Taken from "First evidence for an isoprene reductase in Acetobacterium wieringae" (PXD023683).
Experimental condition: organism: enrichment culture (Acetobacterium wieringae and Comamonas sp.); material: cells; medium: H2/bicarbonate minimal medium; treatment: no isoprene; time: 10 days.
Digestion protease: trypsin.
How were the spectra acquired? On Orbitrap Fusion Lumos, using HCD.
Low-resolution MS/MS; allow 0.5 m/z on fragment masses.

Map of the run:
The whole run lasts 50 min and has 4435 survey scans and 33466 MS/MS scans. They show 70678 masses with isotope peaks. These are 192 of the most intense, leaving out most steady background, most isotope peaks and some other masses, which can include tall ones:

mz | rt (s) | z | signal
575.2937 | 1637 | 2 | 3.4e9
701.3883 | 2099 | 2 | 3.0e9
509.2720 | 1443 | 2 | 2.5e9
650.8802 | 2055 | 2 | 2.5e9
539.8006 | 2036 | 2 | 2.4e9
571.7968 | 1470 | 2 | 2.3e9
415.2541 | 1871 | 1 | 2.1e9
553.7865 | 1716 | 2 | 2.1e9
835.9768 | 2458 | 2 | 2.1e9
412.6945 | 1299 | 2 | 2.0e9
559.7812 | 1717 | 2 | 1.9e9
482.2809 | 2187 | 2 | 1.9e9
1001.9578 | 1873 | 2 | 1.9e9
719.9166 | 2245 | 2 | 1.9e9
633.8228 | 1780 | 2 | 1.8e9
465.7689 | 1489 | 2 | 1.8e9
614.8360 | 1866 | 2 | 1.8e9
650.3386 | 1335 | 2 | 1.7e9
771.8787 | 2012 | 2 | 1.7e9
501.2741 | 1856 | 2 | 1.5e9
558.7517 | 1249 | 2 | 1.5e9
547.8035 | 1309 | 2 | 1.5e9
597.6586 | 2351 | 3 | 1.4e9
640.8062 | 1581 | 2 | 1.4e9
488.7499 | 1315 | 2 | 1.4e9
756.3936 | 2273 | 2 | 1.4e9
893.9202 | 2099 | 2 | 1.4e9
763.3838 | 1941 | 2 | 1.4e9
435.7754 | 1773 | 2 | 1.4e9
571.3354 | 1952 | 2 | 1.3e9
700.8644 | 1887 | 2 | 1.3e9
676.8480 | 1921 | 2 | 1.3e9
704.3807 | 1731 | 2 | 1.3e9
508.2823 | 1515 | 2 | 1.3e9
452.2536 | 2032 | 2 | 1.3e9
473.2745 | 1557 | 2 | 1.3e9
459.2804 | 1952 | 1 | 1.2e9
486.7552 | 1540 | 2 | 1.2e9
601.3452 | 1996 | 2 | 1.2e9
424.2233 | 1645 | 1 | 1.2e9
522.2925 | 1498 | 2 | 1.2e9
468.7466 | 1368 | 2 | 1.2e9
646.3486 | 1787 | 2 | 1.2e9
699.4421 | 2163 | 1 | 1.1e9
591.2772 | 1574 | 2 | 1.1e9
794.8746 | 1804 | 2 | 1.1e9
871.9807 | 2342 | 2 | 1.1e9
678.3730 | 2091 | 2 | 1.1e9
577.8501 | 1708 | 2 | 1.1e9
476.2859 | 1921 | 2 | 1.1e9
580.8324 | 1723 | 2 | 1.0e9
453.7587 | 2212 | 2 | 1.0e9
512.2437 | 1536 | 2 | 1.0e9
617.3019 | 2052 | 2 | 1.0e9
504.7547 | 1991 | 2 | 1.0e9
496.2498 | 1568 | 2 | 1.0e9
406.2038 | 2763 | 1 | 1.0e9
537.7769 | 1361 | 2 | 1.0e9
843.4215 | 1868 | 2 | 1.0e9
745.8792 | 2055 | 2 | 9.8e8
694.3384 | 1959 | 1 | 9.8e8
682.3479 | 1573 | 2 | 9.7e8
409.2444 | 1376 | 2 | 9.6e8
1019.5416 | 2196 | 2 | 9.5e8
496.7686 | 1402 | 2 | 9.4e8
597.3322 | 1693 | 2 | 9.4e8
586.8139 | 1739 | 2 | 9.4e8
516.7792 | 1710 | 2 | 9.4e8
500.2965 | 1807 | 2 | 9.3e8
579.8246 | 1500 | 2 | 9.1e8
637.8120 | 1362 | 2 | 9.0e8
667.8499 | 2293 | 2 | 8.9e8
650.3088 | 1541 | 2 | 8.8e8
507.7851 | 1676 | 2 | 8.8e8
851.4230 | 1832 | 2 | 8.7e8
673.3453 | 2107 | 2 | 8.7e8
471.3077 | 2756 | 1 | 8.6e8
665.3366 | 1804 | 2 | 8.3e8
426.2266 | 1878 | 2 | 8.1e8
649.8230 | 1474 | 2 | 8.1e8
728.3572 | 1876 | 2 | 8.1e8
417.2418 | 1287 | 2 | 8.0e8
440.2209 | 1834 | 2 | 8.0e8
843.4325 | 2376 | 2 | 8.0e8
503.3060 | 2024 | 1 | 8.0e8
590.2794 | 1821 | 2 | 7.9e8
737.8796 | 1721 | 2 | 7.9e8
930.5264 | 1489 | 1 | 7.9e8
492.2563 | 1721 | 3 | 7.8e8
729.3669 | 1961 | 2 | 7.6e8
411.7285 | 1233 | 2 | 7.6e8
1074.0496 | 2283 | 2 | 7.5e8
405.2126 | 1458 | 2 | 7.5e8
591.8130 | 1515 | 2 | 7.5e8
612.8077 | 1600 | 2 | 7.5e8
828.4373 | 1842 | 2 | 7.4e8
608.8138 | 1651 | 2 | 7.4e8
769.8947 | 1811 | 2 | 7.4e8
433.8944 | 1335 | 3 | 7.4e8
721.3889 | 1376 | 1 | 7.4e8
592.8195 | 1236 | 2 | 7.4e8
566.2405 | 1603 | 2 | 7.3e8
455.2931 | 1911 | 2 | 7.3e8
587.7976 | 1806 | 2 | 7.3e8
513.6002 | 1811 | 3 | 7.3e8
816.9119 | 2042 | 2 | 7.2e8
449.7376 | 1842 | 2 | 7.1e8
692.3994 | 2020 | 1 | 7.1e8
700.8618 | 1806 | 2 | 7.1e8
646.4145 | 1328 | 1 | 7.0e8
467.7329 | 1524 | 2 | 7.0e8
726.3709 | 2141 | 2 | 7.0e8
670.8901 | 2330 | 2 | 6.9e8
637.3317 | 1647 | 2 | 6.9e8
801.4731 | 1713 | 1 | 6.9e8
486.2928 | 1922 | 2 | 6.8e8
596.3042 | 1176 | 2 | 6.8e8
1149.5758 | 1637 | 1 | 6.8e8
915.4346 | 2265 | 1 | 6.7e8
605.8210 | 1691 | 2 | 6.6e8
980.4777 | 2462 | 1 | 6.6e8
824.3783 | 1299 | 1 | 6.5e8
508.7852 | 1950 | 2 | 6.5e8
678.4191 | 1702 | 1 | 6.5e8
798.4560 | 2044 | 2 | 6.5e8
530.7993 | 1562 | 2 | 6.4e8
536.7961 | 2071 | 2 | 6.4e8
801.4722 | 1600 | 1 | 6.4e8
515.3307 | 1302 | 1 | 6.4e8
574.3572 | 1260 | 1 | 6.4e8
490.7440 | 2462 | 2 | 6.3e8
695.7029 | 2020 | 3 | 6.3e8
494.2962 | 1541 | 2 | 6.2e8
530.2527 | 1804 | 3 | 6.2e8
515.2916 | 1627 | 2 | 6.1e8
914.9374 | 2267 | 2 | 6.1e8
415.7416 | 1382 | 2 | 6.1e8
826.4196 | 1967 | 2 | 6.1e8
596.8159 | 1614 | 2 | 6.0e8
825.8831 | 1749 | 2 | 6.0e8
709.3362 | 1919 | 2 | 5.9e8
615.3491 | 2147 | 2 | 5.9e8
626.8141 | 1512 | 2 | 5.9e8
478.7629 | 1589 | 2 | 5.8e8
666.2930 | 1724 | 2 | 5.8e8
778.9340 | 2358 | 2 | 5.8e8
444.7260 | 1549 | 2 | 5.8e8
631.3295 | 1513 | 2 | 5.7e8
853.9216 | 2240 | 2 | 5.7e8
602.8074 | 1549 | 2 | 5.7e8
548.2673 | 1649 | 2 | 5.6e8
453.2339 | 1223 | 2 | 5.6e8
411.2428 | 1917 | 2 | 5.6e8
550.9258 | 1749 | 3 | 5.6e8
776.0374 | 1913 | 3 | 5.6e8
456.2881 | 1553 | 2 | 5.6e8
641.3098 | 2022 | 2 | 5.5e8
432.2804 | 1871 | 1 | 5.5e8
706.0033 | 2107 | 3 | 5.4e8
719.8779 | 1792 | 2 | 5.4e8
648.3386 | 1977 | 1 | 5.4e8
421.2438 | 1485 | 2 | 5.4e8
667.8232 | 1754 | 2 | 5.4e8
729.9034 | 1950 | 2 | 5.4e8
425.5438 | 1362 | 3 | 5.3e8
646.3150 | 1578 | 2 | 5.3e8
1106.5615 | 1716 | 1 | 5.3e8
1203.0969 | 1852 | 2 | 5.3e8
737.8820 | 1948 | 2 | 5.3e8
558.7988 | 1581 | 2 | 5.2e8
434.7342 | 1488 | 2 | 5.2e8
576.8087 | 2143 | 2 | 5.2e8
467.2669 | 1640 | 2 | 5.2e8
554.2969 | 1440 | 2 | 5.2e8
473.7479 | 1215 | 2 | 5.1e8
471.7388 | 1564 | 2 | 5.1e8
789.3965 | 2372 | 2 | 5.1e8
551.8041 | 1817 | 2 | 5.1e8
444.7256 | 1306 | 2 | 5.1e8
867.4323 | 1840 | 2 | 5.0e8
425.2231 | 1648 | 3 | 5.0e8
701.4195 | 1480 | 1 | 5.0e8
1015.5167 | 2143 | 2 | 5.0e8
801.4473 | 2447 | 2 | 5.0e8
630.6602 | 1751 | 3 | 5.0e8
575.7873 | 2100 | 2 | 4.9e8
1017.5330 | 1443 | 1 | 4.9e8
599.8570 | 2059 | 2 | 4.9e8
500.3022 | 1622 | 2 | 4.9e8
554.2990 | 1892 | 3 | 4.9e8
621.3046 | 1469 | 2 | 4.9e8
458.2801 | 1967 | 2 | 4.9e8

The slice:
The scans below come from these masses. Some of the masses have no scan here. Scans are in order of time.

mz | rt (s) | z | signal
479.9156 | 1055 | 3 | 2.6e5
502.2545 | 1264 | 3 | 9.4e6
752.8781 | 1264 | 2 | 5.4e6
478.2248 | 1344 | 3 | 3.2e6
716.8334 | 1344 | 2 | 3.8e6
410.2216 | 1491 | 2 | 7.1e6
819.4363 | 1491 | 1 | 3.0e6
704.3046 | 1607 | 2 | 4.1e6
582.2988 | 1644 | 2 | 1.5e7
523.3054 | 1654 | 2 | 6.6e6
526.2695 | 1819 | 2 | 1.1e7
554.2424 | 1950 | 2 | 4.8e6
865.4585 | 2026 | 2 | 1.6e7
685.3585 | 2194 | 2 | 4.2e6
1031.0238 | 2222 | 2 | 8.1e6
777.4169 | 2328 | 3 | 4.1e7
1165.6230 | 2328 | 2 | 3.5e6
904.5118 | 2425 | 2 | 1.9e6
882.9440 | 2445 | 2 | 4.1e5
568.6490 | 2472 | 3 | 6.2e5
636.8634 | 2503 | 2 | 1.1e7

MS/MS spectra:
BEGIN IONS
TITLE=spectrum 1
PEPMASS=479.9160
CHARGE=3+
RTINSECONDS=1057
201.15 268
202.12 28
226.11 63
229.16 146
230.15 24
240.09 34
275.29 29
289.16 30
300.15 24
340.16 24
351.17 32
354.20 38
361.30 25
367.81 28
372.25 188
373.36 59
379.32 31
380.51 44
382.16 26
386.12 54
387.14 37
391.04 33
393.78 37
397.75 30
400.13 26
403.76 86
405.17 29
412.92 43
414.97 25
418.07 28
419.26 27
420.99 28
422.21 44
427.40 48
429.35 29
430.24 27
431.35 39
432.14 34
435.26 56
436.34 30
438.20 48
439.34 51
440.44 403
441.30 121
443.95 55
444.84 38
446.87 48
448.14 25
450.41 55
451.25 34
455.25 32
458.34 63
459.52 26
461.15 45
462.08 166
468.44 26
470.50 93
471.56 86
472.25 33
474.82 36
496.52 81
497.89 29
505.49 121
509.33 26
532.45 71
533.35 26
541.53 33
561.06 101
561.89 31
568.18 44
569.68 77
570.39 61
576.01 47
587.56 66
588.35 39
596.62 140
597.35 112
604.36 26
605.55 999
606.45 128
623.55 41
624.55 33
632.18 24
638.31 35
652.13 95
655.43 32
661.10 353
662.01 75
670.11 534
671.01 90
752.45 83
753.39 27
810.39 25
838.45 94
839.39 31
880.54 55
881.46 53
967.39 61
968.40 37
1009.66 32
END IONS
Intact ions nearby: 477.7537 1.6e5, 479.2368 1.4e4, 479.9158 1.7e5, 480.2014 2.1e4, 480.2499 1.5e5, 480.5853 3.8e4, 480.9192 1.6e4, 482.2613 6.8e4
Labelled peaks: 275.29 is y2 +KK, 372.25 is y3 +P, 509.33 is y4 +H, 752.45 is y6 +EN, 880.54 is y7 +K, 440.44 is y7++, 1009.66 is y8 +E, 505.49 is y8++, 605.55 is y10++ +AE, 670.11 is y11++ +E, 229.16 is b2 +VE, 300.15 is b3 +A, 429.35 is b4 +E, 496.52 is y8-H2O++, 561.06 is y9-H2O++, 596.62 is y10-H2O++, 661.10 is y11-H2O++, 201.15 is a2, 373.36 is y3 isotope, 753.39 is y6 isotope
Best hit: VEAEEKENHPKK
Est. probability: 99%

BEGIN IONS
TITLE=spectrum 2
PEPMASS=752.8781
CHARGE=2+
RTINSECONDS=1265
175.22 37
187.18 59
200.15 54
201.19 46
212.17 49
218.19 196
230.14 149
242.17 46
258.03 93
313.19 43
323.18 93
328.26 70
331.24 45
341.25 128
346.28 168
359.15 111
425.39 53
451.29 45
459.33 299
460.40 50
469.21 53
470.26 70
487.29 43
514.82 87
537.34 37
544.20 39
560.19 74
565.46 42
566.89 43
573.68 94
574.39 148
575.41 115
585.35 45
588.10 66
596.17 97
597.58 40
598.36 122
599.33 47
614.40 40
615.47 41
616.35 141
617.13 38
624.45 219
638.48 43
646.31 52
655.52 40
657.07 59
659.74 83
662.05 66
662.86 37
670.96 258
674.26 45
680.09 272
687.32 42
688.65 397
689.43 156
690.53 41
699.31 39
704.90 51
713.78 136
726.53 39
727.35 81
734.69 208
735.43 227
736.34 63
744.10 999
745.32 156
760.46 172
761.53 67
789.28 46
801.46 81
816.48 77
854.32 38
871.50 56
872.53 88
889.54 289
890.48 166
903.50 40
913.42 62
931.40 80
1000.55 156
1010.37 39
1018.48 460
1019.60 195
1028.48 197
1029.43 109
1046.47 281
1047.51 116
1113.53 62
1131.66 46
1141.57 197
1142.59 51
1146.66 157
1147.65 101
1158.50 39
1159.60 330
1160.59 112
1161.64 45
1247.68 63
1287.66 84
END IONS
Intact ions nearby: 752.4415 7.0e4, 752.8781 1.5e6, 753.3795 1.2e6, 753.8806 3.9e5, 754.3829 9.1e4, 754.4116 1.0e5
Labelled peaks: 218.19 is y2 +AK, 346.28 is y3 +K, 459.33 is y4 +I, 574.39 is y5 +D, 689.43 is y6 +D, 760.46 is y7 +A, 889.54 is y8 +E, 1018.48 is y9 +E, 1146.66 is y10 +K, 1247.68 is y11 +T, 624.45 is y11++, 688.65 is y13++ +GA, 187.18 is b2 +EG, 258.03 is b3 +A, 359.15 is b4 +T, 487.29 is b5 +K, 616.35 is b6 +E, 816.48 is b8 +EA, 931.40 is b9 +D, 1046.47 is b10 +D, 1159.60 is b11 +I, 1287.66 is b12 +K, 200.15 is y2-H2O, 328.26 is y3-H2O, 871.50 is y8-H2O, 1000.55 is y9-H2O, 341.25 is b4-H2O, 469.21 is b5-H2O, 470.26 is b5-NH3, 598.36 is b6-H2O, 727.35 is b7-H2O, 913.42 is b9-H2O, 1028.48 is b10-H2O, 1141.57 is b11-H2O, 230.14 is a3, 331.24 is a4, 744.10 is parent-H2O++, 460.40 is y4 isotope, 690.53 is y6 isotope, 761.53 is y7 isotope, 890.48 is y8 isotope, 1019.60 is y9 isotope, 1047.51 is b10 isotope, 1147.65 is y10 isotope, 1160.59 is b11 isotope
Best hit: EGATKEEADDIKAK
Est. probability: 99%

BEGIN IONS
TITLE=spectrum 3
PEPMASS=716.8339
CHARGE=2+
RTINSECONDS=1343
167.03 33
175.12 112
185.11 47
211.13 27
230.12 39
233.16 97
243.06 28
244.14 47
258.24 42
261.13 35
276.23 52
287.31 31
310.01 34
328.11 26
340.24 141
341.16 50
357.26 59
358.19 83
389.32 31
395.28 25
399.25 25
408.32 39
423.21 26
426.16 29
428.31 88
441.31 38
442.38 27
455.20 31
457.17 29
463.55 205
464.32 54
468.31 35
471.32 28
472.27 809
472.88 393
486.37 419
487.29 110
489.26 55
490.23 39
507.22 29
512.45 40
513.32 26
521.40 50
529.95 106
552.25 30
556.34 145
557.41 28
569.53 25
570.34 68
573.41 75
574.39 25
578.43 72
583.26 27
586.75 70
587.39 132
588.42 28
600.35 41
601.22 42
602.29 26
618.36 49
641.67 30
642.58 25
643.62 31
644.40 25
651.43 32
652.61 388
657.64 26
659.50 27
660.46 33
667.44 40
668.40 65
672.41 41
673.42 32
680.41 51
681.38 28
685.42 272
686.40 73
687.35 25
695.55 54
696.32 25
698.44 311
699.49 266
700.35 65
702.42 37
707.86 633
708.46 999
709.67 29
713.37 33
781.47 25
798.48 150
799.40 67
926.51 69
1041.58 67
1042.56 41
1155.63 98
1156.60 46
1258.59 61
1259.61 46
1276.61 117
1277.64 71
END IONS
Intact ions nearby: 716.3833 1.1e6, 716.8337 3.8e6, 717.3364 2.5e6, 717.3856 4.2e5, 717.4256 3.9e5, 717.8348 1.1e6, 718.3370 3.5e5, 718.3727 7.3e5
Labelled peaks: 175.12 is y1 +R, 573.41 is y4 +QNR, 702.42 is y5 +E, 529.95 is y8++ +DQI, 652.61 is y10++ +MN, 261.13 is b2 +EM, 618.36 is b5 +NDQ, 1258.59 is b10, 428.31 is y3-NH3, 556.34 is y4-NH3, 685.42 is y5-NH3, 798.48 is y6-NH3, 926.51 is y7-NH3, 463.55 is y7-H2O++, 1041.58 is y8-NH3, 1155.63 is y9-NH3, 243.06 is b2-H2O, 357.26 is b3-H2O, 358.19 is b3-NH3, 601.22 is b5-NH3, 713.37 is b6-H2O, 233.16 is a2, 472.27 is y7++ or b4-H2O, 707.86 is parent-H2O++, 557.41 is y4-NH3 isotope, 574.39 is y4 isotope, 686.40 is y5-NH3 isotope, 799.40 is y6-NH3 isotope, 1042.56 is y8-NH3 isotope, 1156.60 is y9-NH3 isotope, 1259.61 is b10 isotope
Best hit: EMNDQIEQNRR
Est. probability: 99%

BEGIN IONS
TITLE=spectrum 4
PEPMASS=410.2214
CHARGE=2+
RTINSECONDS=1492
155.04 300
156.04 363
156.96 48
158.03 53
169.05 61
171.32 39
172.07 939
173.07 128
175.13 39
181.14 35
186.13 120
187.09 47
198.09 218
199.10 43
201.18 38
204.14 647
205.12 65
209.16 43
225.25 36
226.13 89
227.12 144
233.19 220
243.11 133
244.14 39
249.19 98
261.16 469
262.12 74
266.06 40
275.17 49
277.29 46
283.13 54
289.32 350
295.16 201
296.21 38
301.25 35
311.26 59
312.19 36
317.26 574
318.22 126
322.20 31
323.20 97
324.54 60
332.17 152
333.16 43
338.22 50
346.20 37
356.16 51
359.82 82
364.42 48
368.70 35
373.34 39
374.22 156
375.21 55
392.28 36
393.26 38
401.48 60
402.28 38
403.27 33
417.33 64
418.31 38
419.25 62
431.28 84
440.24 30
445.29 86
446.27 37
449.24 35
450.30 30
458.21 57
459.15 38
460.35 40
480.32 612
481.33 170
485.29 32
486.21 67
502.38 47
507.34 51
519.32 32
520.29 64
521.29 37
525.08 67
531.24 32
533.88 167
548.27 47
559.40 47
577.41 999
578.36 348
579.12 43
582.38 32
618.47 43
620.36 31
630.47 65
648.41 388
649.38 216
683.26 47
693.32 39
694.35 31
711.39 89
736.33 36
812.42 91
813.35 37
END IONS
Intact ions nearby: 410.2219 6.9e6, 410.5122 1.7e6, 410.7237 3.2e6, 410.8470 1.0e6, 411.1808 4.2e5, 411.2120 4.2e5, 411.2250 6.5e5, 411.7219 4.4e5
Labelled peaks: 204.14 is y2 +GK, 317.26 is y3 +I, 480.32 is y4 +Y, 577.41 is y5 +P, 289.32 is y5++, 648.41 is y6 +A, 172.07 is b2 +GN, 243.11 is b3 +A, 186.13 is y2-H2O, 155.04 is b2-NH3, 226.13 is b3-NH3, 322.20 is b4-H2O, 323.20 is b4-NH3, 485.29 is b5-H2O, 486.21 is b5-NH3, 481.33 is y4 isotope, 578.36 is y5 isotope, 649.38 is y6 isotope
Best hit: GNAPYIGK
Est. probability: 98%

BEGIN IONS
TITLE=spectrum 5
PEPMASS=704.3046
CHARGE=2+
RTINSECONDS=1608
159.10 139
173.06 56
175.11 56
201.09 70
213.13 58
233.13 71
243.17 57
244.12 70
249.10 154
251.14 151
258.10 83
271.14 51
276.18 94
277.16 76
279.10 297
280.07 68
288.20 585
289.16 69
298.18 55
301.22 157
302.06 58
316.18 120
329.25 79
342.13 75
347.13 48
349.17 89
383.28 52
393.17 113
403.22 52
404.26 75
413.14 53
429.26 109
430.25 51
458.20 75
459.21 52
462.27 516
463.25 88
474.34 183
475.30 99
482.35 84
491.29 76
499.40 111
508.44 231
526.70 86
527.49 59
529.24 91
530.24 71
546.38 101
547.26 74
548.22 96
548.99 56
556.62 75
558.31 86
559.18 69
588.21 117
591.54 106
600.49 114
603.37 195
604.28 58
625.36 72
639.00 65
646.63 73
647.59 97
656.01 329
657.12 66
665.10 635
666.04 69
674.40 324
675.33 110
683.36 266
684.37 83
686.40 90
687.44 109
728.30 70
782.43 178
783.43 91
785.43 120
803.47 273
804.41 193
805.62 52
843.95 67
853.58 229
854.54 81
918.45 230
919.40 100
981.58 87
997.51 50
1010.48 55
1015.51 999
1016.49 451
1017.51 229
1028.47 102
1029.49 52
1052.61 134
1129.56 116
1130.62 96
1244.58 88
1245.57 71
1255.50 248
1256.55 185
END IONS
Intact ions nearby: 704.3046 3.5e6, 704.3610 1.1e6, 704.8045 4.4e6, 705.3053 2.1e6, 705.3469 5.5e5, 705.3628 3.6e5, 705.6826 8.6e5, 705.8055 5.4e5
Labelled peaks: 175.11 is y1 +R, 288.20 is y2 +I, 403.22 is y3 +D, 474.34 is y4 +A, 603.37 is y5 +E, 674.40 is y6 +A, 803.47 is y7 +E, 918.45 is y8 +D, 1015.51 is y9 +P, 508.44 is y9++, 1129.56 is y10 +N, 1244.58 is y11 +D, 279.10 is b2 +YD, 393.17 is b3 +N, 271.14 is y2-NH3, 785.43 is y7-H2O, 997.51 is y9-H2O, 588.21 is b5-NH3, 251.14 is a2, 462.27 is a4, 604.28 is y5 isotope, 675.33 is y6 isotope, 919.40 is y8 isotope, 1016.49 is y9 isotope, 1130.62 is y10 isotope, 1245.57 is y11 isotope
Best hit: YDNPDEAEADIR
Est. probability: 99%

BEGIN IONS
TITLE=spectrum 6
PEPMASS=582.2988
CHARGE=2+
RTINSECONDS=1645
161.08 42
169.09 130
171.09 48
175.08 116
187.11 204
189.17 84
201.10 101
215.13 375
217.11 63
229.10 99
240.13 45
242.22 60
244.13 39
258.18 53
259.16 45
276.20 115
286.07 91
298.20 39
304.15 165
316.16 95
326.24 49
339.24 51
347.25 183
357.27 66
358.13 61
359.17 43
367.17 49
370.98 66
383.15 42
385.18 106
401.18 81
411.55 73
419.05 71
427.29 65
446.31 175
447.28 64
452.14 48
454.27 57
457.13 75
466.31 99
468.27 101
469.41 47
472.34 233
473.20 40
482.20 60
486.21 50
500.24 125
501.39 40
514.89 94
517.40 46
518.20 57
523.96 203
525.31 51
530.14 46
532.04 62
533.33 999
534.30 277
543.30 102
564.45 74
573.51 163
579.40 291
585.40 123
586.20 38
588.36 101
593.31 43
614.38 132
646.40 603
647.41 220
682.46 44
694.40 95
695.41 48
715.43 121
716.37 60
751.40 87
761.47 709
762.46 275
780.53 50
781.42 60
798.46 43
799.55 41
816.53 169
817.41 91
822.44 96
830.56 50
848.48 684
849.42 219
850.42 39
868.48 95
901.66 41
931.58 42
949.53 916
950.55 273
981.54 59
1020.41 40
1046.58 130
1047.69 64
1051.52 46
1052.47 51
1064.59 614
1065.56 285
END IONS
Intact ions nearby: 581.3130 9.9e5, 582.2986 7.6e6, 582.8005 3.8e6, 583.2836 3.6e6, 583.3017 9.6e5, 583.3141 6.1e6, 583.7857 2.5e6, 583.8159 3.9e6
Labelled peaks: 175.08 is y1 +R, 276.20 is y2 +T, 347.25 is y3 +A, 446.31 is y4 +V, 533.33 is y5 +S, 646.40 is y6 +I, 761.47 is y7 +D, 848.48 is y8 +S, 949.53 is y9 +T, 1064.59 is y10 +D, 215.13 is b2 +VD, 316.16 is b3 +T, 518.20 is b5 +SD, 830.56 is y8-H2O, 931.58 is y9-H2O, 1046.58 is y10-H2O, 298.20 is b3-H2O, 385.18 is b4-H2O, 500.24 is b5-H2O, 187.11 is a2, 573.51 is parent-H2O++, 447.28 is y4 isotope, 501.39 is b5-H2O isotope, 534.30 is y5 isotope, 647.41 is y6 isotope, 762.46 is y7 isotope, 849.42 is y8 isotope, 950.55 is y9 isotope, 1047.69 is y10-H2O isotope, 1065.56 is y10 isotope
Best hit: VDTSDISVATR
Est. probability: 99%

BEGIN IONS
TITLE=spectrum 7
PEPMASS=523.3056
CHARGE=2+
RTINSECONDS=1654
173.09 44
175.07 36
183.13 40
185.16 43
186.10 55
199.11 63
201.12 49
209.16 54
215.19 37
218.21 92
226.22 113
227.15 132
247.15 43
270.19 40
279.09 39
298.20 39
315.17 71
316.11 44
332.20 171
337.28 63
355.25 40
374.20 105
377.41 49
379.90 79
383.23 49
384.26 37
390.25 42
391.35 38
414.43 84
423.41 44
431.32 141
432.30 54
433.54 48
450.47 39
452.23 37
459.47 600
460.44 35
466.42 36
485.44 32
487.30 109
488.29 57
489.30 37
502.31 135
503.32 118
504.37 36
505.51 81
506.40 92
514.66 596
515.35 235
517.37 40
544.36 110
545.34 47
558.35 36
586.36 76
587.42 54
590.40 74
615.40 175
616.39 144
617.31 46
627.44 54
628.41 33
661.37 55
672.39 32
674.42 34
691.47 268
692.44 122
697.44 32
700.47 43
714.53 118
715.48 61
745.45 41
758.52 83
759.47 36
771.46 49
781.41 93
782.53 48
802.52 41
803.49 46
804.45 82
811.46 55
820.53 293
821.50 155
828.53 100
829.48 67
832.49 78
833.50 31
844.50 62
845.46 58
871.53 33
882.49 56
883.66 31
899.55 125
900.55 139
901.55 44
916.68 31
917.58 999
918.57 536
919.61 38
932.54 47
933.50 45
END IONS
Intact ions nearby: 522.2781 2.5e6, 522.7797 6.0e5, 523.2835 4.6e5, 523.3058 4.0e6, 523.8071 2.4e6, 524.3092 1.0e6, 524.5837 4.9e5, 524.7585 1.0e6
Labelled peaks: 218.21 is y2 +AK, 332.20 is y3 +N, 431.32 is y4 +V, 544.36 is y5 +L, 691.47 is y6 +F, 820.53 is y7 +E, 917.58 is y8 +P, 459.47 is y8++, 226.22 is b2 +KP, 355.25 is b3 +E, 502.31 is b4 +F, 615.40 is b5 +L, 714.53 is b6 +V, 828.53 is b7 +N, 899.55 is b8 +A, 315.17 is y3-NH3, 674.42 is y6-NH3, 802.52 is y7-H2O, 803.49 is y7-NH3, 900.55 is y8-NH3, 209.16 is b2-NH3, 337.28 is b3-H2O, 697.44 is b6-NH3, 811.46 is b7-NH3, 882.49 is b8-NH3, 514.66 is parent-H2O++, 432.30 is y4 isotope, 545.34 is y5 isotope, 692.44 is y6 isotope, 715.48 is b6 isotope, 821.50 is y7 isotope, 829.48 is b7 isotope, 883.66 is b8-NH3 isotope, 901.55 is y8-NH3 isotope, 918.57 is y8 isotope
Best hit: KPEFLVNAK
Est. probability: 99%

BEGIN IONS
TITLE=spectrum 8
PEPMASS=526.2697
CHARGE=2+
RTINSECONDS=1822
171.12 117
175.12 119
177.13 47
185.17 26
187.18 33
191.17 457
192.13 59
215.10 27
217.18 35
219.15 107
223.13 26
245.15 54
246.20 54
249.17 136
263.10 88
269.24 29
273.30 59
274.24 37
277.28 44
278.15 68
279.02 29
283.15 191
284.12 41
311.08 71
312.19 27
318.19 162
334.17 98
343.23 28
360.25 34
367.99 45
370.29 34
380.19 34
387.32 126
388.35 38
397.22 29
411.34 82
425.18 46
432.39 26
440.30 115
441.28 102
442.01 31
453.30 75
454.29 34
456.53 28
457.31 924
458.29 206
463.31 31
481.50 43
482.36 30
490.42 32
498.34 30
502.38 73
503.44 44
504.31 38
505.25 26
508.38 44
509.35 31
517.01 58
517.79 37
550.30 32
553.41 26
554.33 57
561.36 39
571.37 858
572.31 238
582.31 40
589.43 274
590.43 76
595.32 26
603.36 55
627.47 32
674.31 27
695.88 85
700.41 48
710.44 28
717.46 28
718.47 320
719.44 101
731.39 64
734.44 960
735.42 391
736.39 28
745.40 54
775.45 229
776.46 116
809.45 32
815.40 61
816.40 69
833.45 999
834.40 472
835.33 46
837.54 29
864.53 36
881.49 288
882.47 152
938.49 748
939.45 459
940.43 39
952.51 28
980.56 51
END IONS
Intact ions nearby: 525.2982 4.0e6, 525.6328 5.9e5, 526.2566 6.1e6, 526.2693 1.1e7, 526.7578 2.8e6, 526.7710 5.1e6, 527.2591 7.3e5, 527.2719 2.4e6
Labelled peaks: 175.12 is y1 +R, 246.20 is y2 +A, 360.25 is y3 +N, 457.31 is y4 +P, 571.37 is y5 +N, 734.44 is y6 +Y, 881.49 is y7 +F, 938.49 is y8 +G, 171.12 is b2 +LG, 318.19 is b3 +F, 595.32 is b5 +YN, 343.23 is y3-NH3, 440.30 is y4-NH3, 554.33 is y5-NH3, 463.31 is b4-H2O, 458.29 is y4 isotope, 572.31 is y5 isotope, 735.42 is y6 isotope, 882.47 is y7 isotope, 939.45 is y8 isotope
Best hit: LGFYNPNAR
Est. probability: 99%

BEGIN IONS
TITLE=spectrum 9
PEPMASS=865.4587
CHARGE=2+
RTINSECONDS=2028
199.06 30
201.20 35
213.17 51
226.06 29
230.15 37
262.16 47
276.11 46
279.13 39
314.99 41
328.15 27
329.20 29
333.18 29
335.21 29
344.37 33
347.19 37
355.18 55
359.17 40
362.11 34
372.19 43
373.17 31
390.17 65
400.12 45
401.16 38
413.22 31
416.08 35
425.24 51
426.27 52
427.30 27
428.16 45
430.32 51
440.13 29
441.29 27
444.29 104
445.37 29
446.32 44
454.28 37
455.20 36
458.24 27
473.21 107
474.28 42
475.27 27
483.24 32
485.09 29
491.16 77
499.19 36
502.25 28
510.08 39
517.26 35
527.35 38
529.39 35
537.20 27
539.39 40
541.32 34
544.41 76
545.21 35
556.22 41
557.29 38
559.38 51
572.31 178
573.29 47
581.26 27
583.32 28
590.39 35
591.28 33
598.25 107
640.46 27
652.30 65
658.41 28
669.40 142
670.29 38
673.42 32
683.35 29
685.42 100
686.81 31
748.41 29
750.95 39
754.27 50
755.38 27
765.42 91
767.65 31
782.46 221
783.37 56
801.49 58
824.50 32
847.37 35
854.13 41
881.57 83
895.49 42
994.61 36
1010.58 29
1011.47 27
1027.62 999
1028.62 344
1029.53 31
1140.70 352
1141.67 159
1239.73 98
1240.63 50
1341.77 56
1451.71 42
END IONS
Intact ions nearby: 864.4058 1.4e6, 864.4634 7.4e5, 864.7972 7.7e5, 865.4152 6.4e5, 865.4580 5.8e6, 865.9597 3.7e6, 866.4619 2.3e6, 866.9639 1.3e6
Labelled peaks: 430.32 is y4, 559.38 is y5 +E, 673.42 is y6 +N, 801.49 is y7 +Q, 1027.62 is y9 +PE, 1140.70 is y10 +I, 1239.73 is y11 +V, 262.16 is b3 +GGF, 390.17 is b4 +Q, 491.16 is b5 +T, 590.39 is b6 +V, 541.32 is y5-H2O, 1010.58 is y9-NH3, 372.19 is b4-H2O, 473.21 is b5-H2O, 572.31 is b6-H2O, 685.42 is b7-H2O, 782.46 is b8-H2O, 1028.62 is y9 isotope, 1141.67 is y10 isotope, 1240.63 is y11 isotope
Best hit: GGFQTVIPEQNEAIVK
Est. probability: 99%

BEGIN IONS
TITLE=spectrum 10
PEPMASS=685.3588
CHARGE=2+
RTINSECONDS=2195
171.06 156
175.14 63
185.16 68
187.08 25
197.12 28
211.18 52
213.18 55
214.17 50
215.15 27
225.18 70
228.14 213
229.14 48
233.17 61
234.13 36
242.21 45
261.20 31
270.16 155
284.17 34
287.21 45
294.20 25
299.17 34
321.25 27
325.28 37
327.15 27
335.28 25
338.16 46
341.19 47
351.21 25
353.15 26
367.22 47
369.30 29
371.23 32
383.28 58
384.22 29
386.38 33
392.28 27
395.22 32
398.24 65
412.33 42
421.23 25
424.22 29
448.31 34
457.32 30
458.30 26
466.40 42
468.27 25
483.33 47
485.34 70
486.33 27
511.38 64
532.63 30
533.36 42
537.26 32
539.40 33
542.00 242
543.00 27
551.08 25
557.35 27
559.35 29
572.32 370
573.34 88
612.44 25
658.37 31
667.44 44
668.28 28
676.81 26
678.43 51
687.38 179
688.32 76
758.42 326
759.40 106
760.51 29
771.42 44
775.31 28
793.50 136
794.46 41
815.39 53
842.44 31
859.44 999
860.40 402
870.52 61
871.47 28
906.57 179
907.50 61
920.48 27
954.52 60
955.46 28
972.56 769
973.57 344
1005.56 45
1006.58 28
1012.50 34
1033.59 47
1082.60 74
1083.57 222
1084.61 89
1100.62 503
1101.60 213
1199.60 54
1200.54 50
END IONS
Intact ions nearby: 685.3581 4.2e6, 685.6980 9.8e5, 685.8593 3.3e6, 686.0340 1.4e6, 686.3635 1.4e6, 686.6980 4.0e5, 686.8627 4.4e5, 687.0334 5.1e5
Labelled peaks: 175.14 is y1 +R, 338.16 is y2 +Y, 485.34 is y3 +F, 572.32 is y4 +S, 687.38 is y5 +D, 758.42 is y6 +A, 859.44 is y7 +T, 972.56 is y8 +L, 1100.62 is y9 +Q, 1199.60 is y10 +V, 171.06 is b2 +GL, 270.16 is b3 +V, 398.24 is b4 +Q, 511.38 is b5 +L, 612.44 is b6 +T, 321.25 is y2-NH3, 468.27 is y3-NH3, 842.44 is y7-NH3, 954.52 is y8-H2O, 1082.60 is y9-H2O, 1083.57 is y9-NH3, 542.00 is y9-H2O++, 242.21 is a3, 486.33 is y3 isotope, 573.34 is y4 isotope, 688.32 is y5 isotope, 759.40 is y6 isotope, 860.40 is y7 isotope, 973.57 is y8 isotope, 1084.61 is y9-NH3 isotope, 1101.60 is y9 isotope, 1200.54 is y10 isotope
Best hit: GLVQLTADSFYR
Est. probability: 99%

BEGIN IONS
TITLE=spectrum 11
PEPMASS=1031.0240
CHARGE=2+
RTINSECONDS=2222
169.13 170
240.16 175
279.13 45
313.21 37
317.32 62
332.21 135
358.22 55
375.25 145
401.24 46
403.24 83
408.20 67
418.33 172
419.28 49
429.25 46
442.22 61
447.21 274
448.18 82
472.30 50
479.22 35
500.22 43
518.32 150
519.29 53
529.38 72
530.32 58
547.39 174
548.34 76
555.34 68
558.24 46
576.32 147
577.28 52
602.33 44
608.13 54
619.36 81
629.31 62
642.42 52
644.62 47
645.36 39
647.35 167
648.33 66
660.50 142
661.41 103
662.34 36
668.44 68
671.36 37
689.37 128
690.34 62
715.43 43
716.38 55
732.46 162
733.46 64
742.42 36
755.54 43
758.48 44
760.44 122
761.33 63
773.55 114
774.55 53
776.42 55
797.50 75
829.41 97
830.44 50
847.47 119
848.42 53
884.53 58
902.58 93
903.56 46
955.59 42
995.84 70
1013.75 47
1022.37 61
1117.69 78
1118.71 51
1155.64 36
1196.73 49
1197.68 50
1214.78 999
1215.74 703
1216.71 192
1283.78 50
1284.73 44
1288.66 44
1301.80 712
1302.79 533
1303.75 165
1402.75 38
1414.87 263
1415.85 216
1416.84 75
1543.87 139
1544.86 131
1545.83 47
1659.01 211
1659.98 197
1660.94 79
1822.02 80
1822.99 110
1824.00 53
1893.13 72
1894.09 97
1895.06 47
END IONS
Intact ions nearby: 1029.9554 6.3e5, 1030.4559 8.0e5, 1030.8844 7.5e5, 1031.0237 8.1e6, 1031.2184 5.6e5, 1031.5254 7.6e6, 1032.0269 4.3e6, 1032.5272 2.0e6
Labelled peaks: 317.32 is y3 +GIK, 418.33 is y4 +T, 547.39 is y5 +E, 660.50 is y6 +L, 773.55 is y7 +L, 902.58 is y8 +E, 1117.69 is y10 +SQ, 1214.78 is y11 +P, 1301.80 is y12 +S, 1414.87 is y13 +L, 1543.87 is y14 +E, 1659.01 is y15 +D, 1822.02 is y16 +Y, 1893.13 is y17 +A, 169.13 is b2 +AP, 240.16 is b3 +A, 403.24 is b4 +Y, 518.32 is b5 +D, 647.35 is b6 +E, 760.44 is b7 +L, 847.47 is b8 +S, 1288.66 is b12, 401.24 is y4-NH3, 529.38 is y5-H2O, 755.54 is y7-H2O, 884.53 is y8-H2O, 1196.73 is y11-H2O, 1197.68 is y11-NH3, 1283.78 is y12-H2O, 500.22 is b5-H2O, 629.31 is b6-H2O, 742.42 is b7-H2O, 829.41 is b8-H2O, 375.25 is a4, 619.36 is a6, 732.46 is a7, 419.28 is y4 isotope, 519.29 is b5 isotope, 548.34 is y5 isotope, 648.33 is b6 isotope, 761.33 is b7 isotope, 774.55 is y7 isotope, 848.42 is b8 isotope, 903.56 is y8 isotope, 1118.71 is y10 isotope, 1215.74 is y11 isotope, 1302.79 is y12 isotope, 1415.85 is y13 isotope, 1544.86 is y14 isotope, 1659.98 is y15 isotope, 1822.99 is y16 isotope, 1894.09 is y17 isotope
Best hit: APAYDELSPSQELLETGIK
Est. probability: 99%

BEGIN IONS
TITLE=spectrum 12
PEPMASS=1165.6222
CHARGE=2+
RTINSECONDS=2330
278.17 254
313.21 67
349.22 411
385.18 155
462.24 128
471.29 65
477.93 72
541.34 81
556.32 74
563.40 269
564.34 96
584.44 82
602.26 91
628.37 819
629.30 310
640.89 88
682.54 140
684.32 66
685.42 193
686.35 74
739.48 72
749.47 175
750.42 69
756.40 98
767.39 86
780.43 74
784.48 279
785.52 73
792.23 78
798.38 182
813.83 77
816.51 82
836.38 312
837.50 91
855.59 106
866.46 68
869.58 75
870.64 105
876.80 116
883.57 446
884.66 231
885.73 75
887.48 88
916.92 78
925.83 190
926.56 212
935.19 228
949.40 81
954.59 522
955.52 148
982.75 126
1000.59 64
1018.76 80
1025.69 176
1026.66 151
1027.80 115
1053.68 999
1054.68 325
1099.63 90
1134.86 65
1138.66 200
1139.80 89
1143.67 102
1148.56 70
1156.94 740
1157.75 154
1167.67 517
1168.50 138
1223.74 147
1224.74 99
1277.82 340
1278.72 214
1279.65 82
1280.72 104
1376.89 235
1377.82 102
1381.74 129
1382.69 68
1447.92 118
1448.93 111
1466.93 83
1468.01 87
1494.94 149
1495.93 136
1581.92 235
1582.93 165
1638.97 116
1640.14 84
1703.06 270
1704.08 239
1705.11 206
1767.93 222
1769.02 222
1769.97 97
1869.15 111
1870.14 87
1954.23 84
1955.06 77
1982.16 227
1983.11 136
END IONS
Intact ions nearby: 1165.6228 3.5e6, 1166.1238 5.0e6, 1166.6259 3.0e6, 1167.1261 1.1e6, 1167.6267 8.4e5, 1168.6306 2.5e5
Labelled peaks: 278.17 is y2 +MK, 349.22 is y3 +A, 462.24 is y4 +L, 563.40 is y5 +T, 749.47 is y7 +GE, 836.38 is y8 +S, 1277.82 is y13, 1376.89 is y14 +V, 1447.92 is y15 +A, 1703.06 is y18 +GVV, 385.18 is b3 +LRD, 628.37 is b5 +QD, 685.42 is b6 +G, 784.48 is b7 +V, 883.57 is b8 +V, 954.59 is b9 +A, 1053.68 is b10 +V, 1223.74 is b12 +IG, 1280.72 is b13 +G, 640.89 is b13++, 1381.74 is b14 +T, 1494.94 is b15 +L, 1581.92 is b16 +S, 1638.97 is b17 +G, 1767.93 is b18 +E, 1869.15 is b19 +T, 935.19 is b19++, 1982.16 is b20 +L, 767.39 is b7-NH3, 866.46 is b8-NH3, 756.40 is a7, 855.59 is a8, 926.56 is a9, 1025.69 is a10, 1466.93 is a15, 1156.94 is parent-H2O++, 564.34 is y5 isotope, 629.30 is b5 isotope, 686.35 is b6 isotope, 750.42 is y7 isotope, 785.52 is b7 isotope, 837.50 is y8 isotope, 884.66 is b8 isotope, 955.52 is b9 isotope, 1054.68 is b10 isotope, 1224.74 is b12 isotope, 1278.72 is y13 isotope, 1377.82 is y14 isotope, 1382.69 is b14 isotope, 1448.93 is y15 isotope, 1495.93 is b15 isotope, 1582.93 is b16 isotope, 1640.14 is b17 isotope, 1704.08 is y18 isotope, 1769.02 is b18 isotope, 1870.14 is b19 isotope, 1983.11 is b20 isotope
Best hit: LRDQDGVVAVIGGTLSGETLAMK
Est. probability: 99%

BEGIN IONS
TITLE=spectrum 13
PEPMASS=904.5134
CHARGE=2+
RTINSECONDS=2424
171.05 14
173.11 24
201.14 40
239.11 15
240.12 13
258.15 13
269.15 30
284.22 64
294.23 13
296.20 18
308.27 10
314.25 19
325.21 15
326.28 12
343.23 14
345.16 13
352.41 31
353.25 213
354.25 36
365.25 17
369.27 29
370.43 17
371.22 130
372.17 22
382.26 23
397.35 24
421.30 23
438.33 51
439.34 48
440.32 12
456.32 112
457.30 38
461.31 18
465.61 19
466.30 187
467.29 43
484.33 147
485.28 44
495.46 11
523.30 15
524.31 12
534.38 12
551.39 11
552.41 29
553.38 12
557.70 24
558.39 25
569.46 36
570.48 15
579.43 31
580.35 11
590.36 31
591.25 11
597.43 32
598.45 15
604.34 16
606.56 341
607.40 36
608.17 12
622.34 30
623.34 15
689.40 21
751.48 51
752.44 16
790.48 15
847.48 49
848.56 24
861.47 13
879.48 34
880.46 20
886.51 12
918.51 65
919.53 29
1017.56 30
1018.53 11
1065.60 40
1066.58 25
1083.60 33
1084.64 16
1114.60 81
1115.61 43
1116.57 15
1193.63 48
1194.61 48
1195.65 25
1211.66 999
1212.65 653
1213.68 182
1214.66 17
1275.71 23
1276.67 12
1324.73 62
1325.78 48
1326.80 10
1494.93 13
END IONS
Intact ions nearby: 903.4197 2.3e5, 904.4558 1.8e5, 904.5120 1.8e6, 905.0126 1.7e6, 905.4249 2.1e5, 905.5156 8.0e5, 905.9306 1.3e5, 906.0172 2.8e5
Labelled peaks: 590.36 is y5, 689.40 is y6 +V, 847.48 is y8 +GT, 918.51 is y9 +A, 1017.56 is y10 +V, 1114.60 is y11 +P, 1211.66 is y12 +P, 606.56 is y12++, 1324.73 is y13 +I, 201.14 is b2 +SI, 371.22 is b4 +LG, 484.33 is b5 +L, 597.43 is b6 +I, 1193.63 is y12-H2O, 1194.61 is y12-NH3, 353.25 is b4-H2O, 466.30 is b5-H2O, 579.43 is b6-H2O, 173.11 is a2, 456.32 is a5, 569.46 is a6, 372.17 is b4 isotope, 485.28 is b5 isotope, 580.35 is b6-H2O isotope, 591.25 is y5 isotope, 598.45 is b6 isotope, 848.56 is y8 isotope, 919.53 is y9 isotope, 1018.53 is y10 isotope, 1115.61 is y11 isotope, 1195.65 is y12-NH3 isotope, 1212.65 is y12 isotope, 1325.78 is y13 isotope
Best hit: SILGLIPPVAGTVEQGEK
Est. probability: 99%

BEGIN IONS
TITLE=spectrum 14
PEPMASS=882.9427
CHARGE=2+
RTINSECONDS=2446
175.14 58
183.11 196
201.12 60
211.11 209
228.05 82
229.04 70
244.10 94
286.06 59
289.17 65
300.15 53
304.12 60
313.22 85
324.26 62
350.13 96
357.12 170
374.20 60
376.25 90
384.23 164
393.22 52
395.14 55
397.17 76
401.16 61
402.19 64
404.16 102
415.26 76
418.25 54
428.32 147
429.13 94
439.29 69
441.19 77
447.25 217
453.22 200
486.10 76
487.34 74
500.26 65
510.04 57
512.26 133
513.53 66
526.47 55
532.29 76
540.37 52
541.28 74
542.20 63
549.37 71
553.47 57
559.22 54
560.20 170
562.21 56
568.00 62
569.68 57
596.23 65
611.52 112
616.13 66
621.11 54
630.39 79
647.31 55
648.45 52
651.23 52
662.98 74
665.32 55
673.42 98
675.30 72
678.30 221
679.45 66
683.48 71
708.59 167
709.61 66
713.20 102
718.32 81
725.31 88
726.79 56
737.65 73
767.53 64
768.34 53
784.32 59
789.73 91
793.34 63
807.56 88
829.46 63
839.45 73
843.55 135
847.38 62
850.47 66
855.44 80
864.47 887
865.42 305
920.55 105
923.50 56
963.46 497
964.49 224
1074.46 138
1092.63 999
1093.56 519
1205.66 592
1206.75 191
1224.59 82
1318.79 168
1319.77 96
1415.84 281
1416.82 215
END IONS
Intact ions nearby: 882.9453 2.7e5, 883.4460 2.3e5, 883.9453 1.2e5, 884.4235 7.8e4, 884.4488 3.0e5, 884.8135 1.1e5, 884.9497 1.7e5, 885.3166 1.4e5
Labelled peaks: 175.14 is y1 +R, 289.17 is y2 +N, 402.19 is y3 +L, 678.30 is y5 +FE, 807.56 is y6 +E, 864.47 is y7 +G, 963.46 is y8 +V, 1092.63 is y9 +E, 1205.66 is y10 +I, 1318.79 is y11 +L, 1415.84 is y12 +P, 708.59 is y12++, 350.13 is b3 +ADY, 447.25 is b4 +P, 560.20 is b5 +L, 673.42 is b6 +I, 384.23 is y3-H2O, 532.29 is a5, 679.45 is y5 isotope, 865.42 is y7 isotope, 964.49 is y8 isotope, 1093.56 is y9 isotope, 1206.75 is y10 isotope, 1319.77 is y11 isotope, 1416.82 is y12 isotope
Best hit: ADYPLIEVGEFELNR
Est. probability: 99%

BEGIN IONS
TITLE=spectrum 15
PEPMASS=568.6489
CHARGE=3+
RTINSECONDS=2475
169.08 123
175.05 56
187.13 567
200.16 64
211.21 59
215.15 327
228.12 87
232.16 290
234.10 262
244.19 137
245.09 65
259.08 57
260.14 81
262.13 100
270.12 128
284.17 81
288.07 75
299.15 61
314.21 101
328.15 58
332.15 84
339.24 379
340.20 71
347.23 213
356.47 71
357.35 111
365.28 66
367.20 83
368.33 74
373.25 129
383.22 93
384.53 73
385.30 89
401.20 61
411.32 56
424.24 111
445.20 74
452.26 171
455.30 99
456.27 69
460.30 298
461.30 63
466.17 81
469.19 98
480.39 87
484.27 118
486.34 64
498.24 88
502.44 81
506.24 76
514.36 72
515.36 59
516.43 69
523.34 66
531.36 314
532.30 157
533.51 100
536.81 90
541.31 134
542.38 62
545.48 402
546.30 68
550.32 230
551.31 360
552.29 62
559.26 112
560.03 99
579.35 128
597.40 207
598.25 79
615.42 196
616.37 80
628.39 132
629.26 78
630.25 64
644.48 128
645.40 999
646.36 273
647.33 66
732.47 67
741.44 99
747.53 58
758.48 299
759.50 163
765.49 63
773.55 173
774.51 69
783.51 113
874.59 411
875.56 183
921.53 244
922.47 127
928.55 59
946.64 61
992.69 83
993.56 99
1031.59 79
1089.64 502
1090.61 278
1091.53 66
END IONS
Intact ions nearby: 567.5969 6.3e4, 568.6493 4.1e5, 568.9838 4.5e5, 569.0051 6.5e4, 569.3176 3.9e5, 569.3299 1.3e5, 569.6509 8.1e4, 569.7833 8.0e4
Labelled peaks: 232.16 is y2 +GR, 347.23 is y3 +D, 460.30 is y4 +L, 531.36 is y5 +A, 645.40 is y6 +N, 758.48 is y7 +L, 921.53 is y8 +Y, 992.69 is y9 +A, 1089.64 is y10 +P, 545.48 is y10++, 215.15 is b2 +TL, 314.21 is b3 +V, 401.20 is b4 +S, 502.44 is b5 +T, 615.42 is b6 +L, 783.51 is b8 +PA, 946.64 is b9 +Y, 514.36 is y5-NH3, 628.39 is y6-NH3, 741.44 is y7-NH3, 597.40 is b6-H2O, 928.55 is b9-H2O, 187.13 is a2, 373.25 is a4, 383.22 is b4-H2O or b8-H2O++, 598.25 is b6-H2O isotope, 616.37 is b6 isotope, 646.36 is y6 isotope, 759.50 is y7 isotope, 922.47 is y8 isotope, 1090.61 is y10 isotope
Best hit: TLVSTLPAYLNALDGR
Est. probability: 99%

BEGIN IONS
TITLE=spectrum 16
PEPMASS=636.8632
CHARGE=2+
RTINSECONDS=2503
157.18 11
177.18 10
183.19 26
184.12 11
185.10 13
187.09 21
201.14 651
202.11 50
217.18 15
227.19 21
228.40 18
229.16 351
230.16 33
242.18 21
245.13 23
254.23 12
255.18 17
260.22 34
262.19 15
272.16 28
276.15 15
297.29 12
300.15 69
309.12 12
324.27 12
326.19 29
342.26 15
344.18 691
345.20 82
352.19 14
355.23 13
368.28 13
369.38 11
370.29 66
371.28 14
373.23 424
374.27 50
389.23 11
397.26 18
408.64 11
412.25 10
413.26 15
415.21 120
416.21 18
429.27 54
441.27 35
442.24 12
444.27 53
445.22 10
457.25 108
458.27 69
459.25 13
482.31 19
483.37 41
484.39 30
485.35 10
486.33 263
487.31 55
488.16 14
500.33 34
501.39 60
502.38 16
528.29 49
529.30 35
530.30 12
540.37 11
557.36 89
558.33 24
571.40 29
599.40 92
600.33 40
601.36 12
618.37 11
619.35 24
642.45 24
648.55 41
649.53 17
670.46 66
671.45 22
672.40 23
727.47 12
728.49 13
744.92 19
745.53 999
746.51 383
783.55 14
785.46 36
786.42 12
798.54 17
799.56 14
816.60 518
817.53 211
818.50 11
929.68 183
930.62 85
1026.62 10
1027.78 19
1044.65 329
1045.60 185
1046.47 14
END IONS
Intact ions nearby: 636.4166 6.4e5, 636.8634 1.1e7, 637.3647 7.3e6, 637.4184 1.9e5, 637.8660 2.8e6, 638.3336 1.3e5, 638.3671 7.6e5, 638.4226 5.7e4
Labelled peaks: 260.22 is y2 +IK, 373.23 is y3 +I, 501.39 is y4 +Q, 648.55 is y5 +F, 745.53 is y6 +P, 816.60 is y7 +A, 929.68 is y8 +L, 1044.65 is y9 +D, 229.16 is b2 +DL, 344.18 is b3 +D, 457.25 is b4 +L, 528.29 is b5 +A, 242.18 is y2-H2O, 483.37 is y4-H2O, 326.19 is b3-H2O, 201.14 is a2, 429.27 is a4, 500.33 is a5, 374.27 is y3 isotope, 502.38 is y4 isotope, 649.53 is y5 isotope, 746.51 is y6 isotope, 817.53 is y7 isotope, 930.62 is y8 isotope, 1045.60 is y9 isotope
Best hit: DLDLAPFQIIK
Est. probability: 99%

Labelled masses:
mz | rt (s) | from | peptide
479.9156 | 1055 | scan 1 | VEAEEKENHPKK
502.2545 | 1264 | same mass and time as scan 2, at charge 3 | EGATKEEADDIKAK
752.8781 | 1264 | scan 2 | EGATKEEADDIKAK
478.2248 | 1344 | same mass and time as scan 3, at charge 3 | EMNDQIEQNRR
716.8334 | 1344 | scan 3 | EMNDQIEQNRR
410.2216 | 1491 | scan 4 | GNAPYIGK
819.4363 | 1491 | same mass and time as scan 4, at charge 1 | GNAPYIGK
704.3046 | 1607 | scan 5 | YDNPDEAEADIR
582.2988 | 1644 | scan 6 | VDTSDISVATR
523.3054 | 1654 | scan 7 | KPEFLVNAK
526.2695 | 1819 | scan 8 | LGFYNPNAR
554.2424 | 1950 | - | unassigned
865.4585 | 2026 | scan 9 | GGFQTVIPEQNEAIVK
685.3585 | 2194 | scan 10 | GLVQLTADSFYR
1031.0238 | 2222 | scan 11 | APAYDELSPSQELLETGIK
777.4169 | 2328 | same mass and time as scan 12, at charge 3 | LRDQDGVVAVIGGTLSGETLAMK
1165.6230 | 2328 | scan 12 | LRDQDGVVAVIGGTLSGETLAMK
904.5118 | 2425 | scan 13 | SILGLIPPVAGTVEQGEK
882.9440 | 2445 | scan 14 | ADYPLIEVGEFELNR
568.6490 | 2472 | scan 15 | TLVSTLPAYLNALDGR
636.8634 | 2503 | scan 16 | DLDLAPFQIIK